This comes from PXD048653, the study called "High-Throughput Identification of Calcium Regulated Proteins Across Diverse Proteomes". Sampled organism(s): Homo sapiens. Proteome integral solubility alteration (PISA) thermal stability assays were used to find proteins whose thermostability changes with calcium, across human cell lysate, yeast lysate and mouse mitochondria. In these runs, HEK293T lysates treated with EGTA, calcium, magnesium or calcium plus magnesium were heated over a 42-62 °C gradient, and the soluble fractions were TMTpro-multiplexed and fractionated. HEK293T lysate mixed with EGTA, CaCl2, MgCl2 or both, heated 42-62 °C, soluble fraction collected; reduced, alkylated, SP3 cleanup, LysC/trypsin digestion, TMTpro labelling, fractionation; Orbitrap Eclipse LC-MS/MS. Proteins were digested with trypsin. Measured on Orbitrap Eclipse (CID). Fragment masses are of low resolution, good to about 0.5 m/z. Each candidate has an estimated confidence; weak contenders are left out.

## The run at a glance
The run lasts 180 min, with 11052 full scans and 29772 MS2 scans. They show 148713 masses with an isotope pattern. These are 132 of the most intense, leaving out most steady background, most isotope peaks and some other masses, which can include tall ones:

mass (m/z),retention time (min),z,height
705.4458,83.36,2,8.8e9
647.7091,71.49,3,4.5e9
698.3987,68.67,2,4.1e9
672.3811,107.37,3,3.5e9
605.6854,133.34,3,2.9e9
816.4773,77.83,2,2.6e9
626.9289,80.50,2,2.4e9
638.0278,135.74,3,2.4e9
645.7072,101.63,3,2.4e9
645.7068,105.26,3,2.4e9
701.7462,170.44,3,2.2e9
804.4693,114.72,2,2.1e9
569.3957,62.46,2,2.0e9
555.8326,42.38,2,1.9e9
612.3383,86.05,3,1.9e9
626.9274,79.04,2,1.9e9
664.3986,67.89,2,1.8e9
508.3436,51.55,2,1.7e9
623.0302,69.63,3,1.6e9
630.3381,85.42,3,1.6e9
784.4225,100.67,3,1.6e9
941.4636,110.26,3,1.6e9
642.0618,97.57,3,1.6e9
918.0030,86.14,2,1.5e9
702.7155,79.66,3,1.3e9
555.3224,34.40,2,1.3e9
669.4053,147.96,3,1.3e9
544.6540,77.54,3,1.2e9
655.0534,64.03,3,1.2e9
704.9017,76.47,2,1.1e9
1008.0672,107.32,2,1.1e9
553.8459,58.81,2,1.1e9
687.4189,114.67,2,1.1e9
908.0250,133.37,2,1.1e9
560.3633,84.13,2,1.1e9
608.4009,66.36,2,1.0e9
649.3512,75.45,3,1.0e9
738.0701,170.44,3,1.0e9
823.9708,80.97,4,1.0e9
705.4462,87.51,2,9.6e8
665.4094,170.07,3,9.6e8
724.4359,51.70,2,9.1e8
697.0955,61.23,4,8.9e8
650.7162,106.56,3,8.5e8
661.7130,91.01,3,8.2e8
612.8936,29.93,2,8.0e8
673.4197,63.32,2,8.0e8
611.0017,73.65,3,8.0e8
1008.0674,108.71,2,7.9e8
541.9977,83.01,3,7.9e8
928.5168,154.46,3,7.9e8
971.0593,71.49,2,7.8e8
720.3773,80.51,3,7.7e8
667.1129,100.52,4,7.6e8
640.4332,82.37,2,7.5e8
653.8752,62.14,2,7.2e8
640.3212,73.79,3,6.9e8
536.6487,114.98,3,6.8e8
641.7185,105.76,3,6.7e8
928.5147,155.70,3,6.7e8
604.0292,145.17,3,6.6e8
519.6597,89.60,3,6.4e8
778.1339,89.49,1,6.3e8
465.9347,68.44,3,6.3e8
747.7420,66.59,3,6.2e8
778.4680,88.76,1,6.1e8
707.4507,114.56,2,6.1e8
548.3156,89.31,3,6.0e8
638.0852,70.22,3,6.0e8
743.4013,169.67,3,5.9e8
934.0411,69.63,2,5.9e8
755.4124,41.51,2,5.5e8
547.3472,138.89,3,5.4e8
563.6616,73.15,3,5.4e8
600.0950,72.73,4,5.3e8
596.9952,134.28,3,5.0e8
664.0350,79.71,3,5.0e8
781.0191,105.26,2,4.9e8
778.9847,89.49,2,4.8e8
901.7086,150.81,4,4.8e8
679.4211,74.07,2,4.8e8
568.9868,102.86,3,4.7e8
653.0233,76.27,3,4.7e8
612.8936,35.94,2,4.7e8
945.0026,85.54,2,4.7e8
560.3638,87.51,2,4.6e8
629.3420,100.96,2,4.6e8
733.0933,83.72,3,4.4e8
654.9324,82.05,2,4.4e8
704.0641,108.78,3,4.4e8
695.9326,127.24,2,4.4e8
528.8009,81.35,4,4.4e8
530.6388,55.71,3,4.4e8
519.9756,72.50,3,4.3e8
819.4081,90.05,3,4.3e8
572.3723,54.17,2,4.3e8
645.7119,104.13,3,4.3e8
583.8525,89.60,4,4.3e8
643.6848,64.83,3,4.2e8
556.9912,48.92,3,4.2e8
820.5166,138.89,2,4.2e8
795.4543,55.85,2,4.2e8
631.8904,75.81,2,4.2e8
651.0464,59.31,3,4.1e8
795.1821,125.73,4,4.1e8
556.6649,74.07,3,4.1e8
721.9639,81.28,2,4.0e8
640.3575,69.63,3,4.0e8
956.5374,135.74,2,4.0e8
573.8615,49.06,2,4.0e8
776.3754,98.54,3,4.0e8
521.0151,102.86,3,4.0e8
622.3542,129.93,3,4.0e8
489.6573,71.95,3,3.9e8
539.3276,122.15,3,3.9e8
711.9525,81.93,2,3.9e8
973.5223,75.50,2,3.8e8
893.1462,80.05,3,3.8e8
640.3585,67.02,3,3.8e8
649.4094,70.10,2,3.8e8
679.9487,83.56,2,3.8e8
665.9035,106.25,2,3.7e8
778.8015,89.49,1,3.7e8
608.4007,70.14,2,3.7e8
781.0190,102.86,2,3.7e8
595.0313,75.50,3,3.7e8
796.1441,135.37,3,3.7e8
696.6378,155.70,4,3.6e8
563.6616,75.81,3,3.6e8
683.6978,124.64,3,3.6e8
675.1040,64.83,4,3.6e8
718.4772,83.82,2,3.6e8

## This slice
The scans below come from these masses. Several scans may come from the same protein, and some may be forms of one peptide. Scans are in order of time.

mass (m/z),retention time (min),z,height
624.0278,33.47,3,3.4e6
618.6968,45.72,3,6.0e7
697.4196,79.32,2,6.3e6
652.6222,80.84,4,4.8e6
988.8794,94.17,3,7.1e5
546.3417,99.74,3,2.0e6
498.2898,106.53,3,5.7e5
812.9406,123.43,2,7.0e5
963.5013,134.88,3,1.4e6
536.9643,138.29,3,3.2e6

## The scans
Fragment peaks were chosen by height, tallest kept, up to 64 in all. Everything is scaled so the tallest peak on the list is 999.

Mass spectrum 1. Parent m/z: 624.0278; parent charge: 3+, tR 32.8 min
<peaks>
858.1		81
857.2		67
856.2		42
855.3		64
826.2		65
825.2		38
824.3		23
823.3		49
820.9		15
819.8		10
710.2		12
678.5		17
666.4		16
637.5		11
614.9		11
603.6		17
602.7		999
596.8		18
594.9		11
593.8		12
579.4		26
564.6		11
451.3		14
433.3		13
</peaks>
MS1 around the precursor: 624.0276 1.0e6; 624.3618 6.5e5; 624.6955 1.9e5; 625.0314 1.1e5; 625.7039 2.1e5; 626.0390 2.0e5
Interpretation: [+304.2071]-M[+15.9949]VDREQLVQK[+304.2071]
Probability correct: 90%
Other candidates: -
Source protein: 14-3-3 protein gamma (YWHAG, P61981)
Peak annotations: 579.4 -> y2, 602.7 -> y7^2

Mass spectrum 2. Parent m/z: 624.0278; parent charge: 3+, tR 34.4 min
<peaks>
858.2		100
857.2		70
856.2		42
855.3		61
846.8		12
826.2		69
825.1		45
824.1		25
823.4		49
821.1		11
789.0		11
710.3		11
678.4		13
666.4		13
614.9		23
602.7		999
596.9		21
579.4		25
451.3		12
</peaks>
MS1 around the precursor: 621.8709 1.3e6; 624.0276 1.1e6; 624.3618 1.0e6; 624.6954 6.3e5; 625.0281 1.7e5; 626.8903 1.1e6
Interpretation: [+304.2071]-M[+15.9949]VDREQLVQK[+304.2071]
Probability correct: 90%
Other candidates: -
Source protein: 14-3-3 protein gamma (YWHAG, P61981)
Peak annotations: 579.4 -> y2, 596.9 -> b7^2, 602.7 -> y7^2

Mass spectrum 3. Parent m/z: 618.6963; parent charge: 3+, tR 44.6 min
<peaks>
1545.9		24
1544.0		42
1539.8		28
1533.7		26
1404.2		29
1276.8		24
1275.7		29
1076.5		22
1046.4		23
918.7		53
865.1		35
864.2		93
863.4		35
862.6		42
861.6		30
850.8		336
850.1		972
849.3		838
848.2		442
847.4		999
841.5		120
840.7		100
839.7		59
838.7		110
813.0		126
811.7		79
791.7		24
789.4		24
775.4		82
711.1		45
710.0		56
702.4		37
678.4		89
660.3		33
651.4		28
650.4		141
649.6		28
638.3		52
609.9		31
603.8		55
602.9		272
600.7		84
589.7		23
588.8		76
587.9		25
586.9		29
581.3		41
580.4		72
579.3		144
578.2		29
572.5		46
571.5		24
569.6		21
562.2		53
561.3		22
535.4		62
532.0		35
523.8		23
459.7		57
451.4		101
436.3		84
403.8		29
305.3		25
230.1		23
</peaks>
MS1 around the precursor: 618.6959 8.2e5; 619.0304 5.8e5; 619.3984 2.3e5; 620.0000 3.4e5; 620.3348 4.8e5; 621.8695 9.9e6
Relative to scan 2, the neutral mass is about 15.99 Da lighter. Shared peaks include that scan's y2 and y7^2. Moved by the same mass, divided by the ion's charge: that scan's b7^2 to 588.8.
Interpretation: [+304.2071]-MVDREQLVQK[+304.2071]
Probability correct: 99%
Other candidates: -
Source protein: 14-3-3 protein gamma (YWHAG, P61981)
Peak annotations: 403.8 -> b4^2, 436.3 -> b1, 451.4 -> y1, 535.4 -> b2, 561.3 -> y2-H2O, 579.3 -> y2, 580.4 -> y2 iso1, 588.8 -> b7^2, 602.9 -> y7^2, 638.3 -> b8^2, 650.4 -> b3, 678.4 -> y3, 702.4 -> b9^2, 710.0 -> y9^2, 789.4 -> b4-NH3, 1275.7 -> b8, 1276.8 -> b8 iso1

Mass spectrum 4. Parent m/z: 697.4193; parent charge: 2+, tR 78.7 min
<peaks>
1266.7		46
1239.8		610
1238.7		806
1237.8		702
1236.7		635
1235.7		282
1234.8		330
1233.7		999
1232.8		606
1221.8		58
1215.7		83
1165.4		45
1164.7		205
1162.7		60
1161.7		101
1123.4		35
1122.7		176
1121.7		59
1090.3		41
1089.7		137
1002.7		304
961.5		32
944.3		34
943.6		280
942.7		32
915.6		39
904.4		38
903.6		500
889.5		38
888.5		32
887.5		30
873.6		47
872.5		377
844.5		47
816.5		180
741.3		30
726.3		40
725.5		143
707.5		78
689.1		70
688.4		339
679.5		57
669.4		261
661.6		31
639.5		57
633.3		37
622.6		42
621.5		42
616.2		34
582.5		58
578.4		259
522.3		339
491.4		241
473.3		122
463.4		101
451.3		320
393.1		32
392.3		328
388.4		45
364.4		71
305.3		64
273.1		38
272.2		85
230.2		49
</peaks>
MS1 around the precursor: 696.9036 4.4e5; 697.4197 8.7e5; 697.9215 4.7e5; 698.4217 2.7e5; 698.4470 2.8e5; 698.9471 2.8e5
Interpretation: [+304.2071]-SVSFFAK[+304.2071]
Probability correct: 99%
Other candidates: -
Source protein: Elongator complex protein 6 (ELP6, Q0PNE2)
Peak annotations: 364.4 -> a1, 392.3 -> b1, 393.1 -> b1 iso1, 451.3 -> y1, 463.4 -> a2, 473.3 -> b2-H2O, 491.4 -> b2, 522.3 -> y2, 578.4 -> b3, 669.4 -> y3, 688.4 -> parent-H2O^2, 707.5 -> b4-H2O, 725.5 -> b4, 726.3 -> b4 iso1, 816.5 -> y4, 844.5 -> a5, 872.5 -> b5, 873.6 -> b5 iso1, 903.6 -> y5, 904.4 -> y5 iso1, 915.6 -> a6, 943.6 -> b6, 1002.7 -> y6

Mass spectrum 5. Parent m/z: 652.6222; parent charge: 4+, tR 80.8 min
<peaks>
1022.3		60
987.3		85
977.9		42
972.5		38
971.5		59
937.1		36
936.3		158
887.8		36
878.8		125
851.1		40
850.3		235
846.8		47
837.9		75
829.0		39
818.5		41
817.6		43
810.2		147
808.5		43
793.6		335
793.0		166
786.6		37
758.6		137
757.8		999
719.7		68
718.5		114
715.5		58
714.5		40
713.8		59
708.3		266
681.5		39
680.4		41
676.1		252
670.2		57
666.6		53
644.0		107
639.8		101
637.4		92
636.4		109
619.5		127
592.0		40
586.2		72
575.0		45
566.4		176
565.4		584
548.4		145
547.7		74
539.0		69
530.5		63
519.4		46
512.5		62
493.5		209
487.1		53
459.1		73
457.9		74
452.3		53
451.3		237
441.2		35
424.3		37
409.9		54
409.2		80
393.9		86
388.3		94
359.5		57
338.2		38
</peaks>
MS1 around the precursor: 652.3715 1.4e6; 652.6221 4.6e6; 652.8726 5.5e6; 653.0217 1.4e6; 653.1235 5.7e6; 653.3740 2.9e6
Interpretation: [+304.2071]-GVSAVVVGADRVVANGDTANK[+304.2071]
Probability correct: 99%
Other candidates: -
Source protein: Methylthioribose-1-phosphate isomerase (MRI1, Q9BV20)
Peak annotations: 451.3 -> y1, 452.3 -> y1 iso1, 548.4 -> b3, 565.4 -> y2, 566.4 -> y2 iso1, 619.5 -> b4, 636.4 -> y3, 708.3 -> b12^2, 718.5 -> b5, 719.7 -> b5 iso1, 757.8 -> b13^2, 793.0 -> b14^2, 817.6 -> b6, 850.3 -> b15^2, 878.8 -> b16^2, 936.3 -> b17^2

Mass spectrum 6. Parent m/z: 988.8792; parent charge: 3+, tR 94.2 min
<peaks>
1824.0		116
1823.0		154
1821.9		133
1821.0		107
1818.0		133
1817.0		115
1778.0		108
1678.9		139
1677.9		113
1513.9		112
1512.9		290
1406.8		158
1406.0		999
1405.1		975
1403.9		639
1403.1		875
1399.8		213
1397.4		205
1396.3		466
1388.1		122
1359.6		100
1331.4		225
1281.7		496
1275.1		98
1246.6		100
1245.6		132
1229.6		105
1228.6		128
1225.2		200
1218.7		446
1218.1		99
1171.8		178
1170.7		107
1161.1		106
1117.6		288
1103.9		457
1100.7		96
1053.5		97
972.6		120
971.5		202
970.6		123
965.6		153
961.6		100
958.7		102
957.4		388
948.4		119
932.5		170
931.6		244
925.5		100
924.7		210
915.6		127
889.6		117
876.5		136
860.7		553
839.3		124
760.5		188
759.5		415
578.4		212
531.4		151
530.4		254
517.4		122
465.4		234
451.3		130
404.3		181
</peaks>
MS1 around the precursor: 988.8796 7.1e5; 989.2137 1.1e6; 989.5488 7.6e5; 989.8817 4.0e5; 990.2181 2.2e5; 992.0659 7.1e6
Interpretation: [+304.2071]-VLSQQAASVVK[+304.2071]QEGGDNDLIER
Probability correct: 99%
Other candidates: -
Source protein: Adenylosuccinate lyase (ADSL, P30566)
Peak annotations: 404.3 -> b1, 517.4 -> b2, 530.4 -> y4, 759.5 -> y6, 760.5 -> y6 iso1, 860.7 -> b11^2, 915.6 -> b12-H2O^2, 924.7 -> b12^2, 931.6 -> b6 or y8, 971.5 -> y9-NH3, 972.6 -> y9-NH3 iso1, 1053.5 -> y17^2, 1103.9 -> b16^2, 1117.6 -> y10, 1161.1 -> b17^2, 1170.7 -> b9-H2O, 1171.8 -> b9-NH3, 1218.1 -> b18^2, 1228.6 -> y11-NH3, 1229.6 -> y11-NH3 iso1, 1245.6 -> y11, 1246.6 -> y11 iso1, 1275.1 -> b19^2, 1281.7 -> y21^2, 1331.4 -> b20^2, 1677.9 -> y12, 1678.9 -> y12 iso1

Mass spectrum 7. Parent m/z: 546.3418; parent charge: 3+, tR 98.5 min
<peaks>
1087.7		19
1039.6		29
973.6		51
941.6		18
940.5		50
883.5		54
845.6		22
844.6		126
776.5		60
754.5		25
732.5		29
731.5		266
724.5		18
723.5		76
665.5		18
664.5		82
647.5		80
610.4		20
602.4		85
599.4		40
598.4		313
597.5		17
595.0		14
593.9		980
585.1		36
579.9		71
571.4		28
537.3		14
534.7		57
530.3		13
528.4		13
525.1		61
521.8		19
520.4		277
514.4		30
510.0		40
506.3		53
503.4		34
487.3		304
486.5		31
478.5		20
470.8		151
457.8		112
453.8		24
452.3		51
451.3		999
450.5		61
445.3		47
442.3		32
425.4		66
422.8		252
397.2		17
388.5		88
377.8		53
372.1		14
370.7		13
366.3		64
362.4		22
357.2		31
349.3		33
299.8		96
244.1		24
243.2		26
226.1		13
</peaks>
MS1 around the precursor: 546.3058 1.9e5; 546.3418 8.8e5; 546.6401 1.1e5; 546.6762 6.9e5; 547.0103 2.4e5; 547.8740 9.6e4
Interpretation: [+304.2071]-VVVELENVK[+304.2071]
Probability correct: 99%
Other candidates: -
Source protein: Centrosomal protein of 135 kDa (CEP135, Q66GS9)
Peak annotations: 357.2 -> b4-H2O^2, 366.3 -> b4^2, 388.5 -> y4-H2O^2, 422.8 -> b5^2, 451.3 -> y1, 452.3 -> y1 iso1, 453.8 -> y5^2, 487.3 -> b6^2, 503.4 -> b2, 593.9 -> b8^2, 602.4 -> b3, 647.5 -> y3-NH3, 664.5 -> y3, 665.5 -> y3 iso1, 731.5 -> b4, 732.5 -> b4 iso1, 776.5 -> y4-NH3, 844.6 -> b5, 845.6 -> b5 iso1, 973.6 -> b6, 1087.7 -> b7

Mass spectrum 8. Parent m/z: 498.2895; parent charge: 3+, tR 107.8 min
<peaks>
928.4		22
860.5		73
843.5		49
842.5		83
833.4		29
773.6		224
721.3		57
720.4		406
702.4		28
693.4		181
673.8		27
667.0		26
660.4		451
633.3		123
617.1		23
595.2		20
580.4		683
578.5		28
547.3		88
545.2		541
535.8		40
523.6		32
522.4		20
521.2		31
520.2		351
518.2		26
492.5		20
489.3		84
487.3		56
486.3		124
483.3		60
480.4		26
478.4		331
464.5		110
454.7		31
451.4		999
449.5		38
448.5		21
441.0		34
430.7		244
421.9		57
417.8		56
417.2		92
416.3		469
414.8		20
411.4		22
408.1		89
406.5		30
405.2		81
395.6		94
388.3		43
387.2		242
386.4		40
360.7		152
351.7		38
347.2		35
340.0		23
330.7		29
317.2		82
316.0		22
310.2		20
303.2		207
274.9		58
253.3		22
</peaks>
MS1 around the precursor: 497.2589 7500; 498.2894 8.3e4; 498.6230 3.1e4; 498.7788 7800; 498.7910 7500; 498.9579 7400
Interpretation: [+304.2071]-LELLSIDTER
Probability correct: 99%
Other candidates: -
Source protein: Centrosomal protein of 135 kDa (CEP135, Q66GS9)
Peak annotations: 317.2 -> y5^2, 360.7 -> y6^2, 387.2 -> y3-H2O, 405.2 -> y3, 430.7 -> b5^2, 478.4 -> b6-H2O^2, 520.2 -> y4, 521.2 -> y4 iso1, 545.2 -> b7^2, 547.3 -> b2, 633.3 -> y5, 660.4 -> b3, 720.4 -> y6, 721.3 -> y6 iso1, 773.6 -> b4, 833.4 -> y7, 842.5 -> b5-H2O, 843.5 -> b5-H2O iso1, 860.5 -> b5

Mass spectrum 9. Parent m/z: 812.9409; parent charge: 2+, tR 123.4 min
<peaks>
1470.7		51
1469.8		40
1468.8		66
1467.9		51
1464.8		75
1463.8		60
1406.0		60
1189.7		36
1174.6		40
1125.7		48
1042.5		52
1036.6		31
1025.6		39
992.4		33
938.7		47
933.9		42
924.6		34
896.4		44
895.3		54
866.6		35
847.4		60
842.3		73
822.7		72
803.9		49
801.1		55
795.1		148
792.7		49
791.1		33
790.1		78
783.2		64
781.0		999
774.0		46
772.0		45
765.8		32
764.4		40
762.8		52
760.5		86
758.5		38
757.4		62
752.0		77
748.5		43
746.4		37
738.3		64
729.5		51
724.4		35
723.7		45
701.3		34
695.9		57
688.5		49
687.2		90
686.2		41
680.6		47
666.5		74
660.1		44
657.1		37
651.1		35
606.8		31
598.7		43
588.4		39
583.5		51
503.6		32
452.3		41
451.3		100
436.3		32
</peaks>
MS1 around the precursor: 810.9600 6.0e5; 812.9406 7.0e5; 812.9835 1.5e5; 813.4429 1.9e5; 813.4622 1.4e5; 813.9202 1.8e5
Interpretation: [+304.2071]-MFAEIMM[+15.9949]K[+304.2071]
Probability correct: 80%
Other candidates: [+304.2071]-MFAEIM[+15.9949]MK[+304.2071] (confidence 10%)
Source protein: U4/U6 small nuclear ribonucleoprotein Prp31 (PRPF31, Q8WWY3)
Peak annotations, assuming the first: 436.3 -> b1, 451.3 -> y1, 452.3 -> y1 iso1, 729.5 -> y3, 783.2 -> b4, 842.3 -> y4, 1025.6 -> y6-NH3, 1042.5 -> y6, 1174.6 -> b7, 1189.7 -> y7

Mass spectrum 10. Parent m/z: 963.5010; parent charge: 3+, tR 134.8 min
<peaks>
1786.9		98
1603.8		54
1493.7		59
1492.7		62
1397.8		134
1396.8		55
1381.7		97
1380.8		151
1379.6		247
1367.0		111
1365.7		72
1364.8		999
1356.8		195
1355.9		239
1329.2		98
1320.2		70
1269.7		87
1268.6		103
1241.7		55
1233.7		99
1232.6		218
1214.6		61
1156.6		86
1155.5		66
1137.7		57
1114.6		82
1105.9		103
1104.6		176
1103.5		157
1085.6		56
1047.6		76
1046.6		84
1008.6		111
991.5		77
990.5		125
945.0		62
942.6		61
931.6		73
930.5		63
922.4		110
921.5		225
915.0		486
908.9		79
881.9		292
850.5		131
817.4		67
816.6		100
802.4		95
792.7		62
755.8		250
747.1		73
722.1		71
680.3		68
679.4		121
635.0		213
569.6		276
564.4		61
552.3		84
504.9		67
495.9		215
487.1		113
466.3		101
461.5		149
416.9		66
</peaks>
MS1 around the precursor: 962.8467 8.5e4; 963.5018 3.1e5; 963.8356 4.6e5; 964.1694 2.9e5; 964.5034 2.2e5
Interpretation: [+304.2071]-GTTGTQASFLQLFEGDDHK[+304.2071]VE
Probability correct: 99%
Other candidates: -
Source protein: Adenylosuccinate lyase (ADSL, P30566)
Peak annotations: 466.3 -> y5^2, 504.9 -> b8^2, 552.3 -> y7^2, 564.4 -> b3, 635.0 -> b10^2, 679.4 -> y3, 680.3 -> y3 iso1, 755.8 -> b12^2, 816.6 -> y4, 817.4 -> y4 iso1, 850.5 -> b6, 915.0 -> b20^3, 921.5 -> b7, 922.4 -> b7 iso1, 931.6 -> y5, 990.5 -> b8-H2O, 1008.6 -> b8, 1046.6 -> y6, 1085.6 -> y7-H2O, 1103.5 -> y7, 1105.9 -> b18^2, 1137.7 -> b9-H2O, 1155.5 -> b9, 1214.6 -> y8-H2O, 1232.6 -> y8, 1233.7 -> y8 iso1, 1268.6 -> b10, 1269.7 -> b10 iso1, 1379.6 -> y9, 1380.8 -> y9 iso1, 1396.8 -> b11, 1492.7 -> y10, 1493.7 -> y10 iso1, 1603.8 -> y11-NH3

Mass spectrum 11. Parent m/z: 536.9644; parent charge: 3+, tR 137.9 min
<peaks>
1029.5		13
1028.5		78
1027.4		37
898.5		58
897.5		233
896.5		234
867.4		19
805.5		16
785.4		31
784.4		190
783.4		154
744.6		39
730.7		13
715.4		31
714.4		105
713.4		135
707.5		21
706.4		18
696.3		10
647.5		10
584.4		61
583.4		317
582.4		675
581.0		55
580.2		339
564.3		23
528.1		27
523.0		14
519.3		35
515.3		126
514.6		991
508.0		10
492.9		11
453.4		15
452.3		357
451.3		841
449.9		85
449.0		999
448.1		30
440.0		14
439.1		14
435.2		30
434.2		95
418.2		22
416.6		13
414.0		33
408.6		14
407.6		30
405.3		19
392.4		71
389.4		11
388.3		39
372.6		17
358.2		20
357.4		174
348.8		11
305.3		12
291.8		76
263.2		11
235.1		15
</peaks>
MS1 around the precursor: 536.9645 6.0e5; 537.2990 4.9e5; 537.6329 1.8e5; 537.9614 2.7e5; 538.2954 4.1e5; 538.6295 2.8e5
Interpretation: [+304.2071]-MFAEIMMK[+304.2071]
Probability correct: 99%
Other candidates: -
Source protein: U4/U6 small nuclear ribonucleoprotein Prp31 (PRPF31, Q8WWY3)
Peak annotations: 291.8 -> y2^2, 357.4 -> y3^2, 392.4 -> b4^2, 414.0 -> y4^2, 434.2 -> y1-NH3, 435.2 -> y1-NH3 iso1, 449.0 -> b5^2, 451.3 -> y1, 514.6 -> b6^2, 564.3 -> y2-H2O, 580.2 -> b7^2, 582.4 -> y2, 713.4 -> y3, 783.4 -> b4, 896.5 -> b5, 1027.4 -> b6

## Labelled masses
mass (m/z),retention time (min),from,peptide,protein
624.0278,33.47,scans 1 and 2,[+304.2071]-M[+15.9949]VDREQLVQK[+304.2071],YWHAG
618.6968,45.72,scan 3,[+304.2071]-MVDREQLVQK[+304.2071],YWHAG
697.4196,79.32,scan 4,[+304.2071]-SVSFFAK[+304.2071],ELP6
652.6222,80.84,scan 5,[+304.2071]-GVSAVVVGADRVVANGDTANK[+304.2071],MRI1
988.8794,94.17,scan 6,[+304.2071]-VLSQQAASVVK[+304.2071]QEGGDNDLIER,ADSL
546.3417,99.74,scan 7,[+304.2071]-VVVELENVK[+304.2071],CEP135
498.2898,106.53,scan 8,[+304.2071]-LELLSIDTER,CEP135
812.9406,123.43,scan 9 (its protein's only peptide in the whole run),[+304.2071]-MFAEIMM[+15.9949]K[+304.2071] (site uncertain),PRPF31 (rests on one peptide)
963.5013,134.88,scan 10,[+304.2071]-GTTGTQASFLQLFEGDDHK[+304.2071]VE,ADSL
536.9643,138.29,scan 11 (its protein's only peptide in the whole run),[+304.2071]-MFAEIMMK[+304.2071],PRPF31 (rests on one peptide)

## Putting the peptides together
- Scans 6 and 10: 2 peptides of Adenylosuccinate lyase (ADSL, P30566). These scans cover residues 200-220 and 405-426 of its 484 residues.
- Scans 7 and 8: 2 peptides of Centrosomal protein of 135 kDa (CEP135, Q66GS9). These scans cover residues 909-918 and 1005-1013 of its 1140 residues.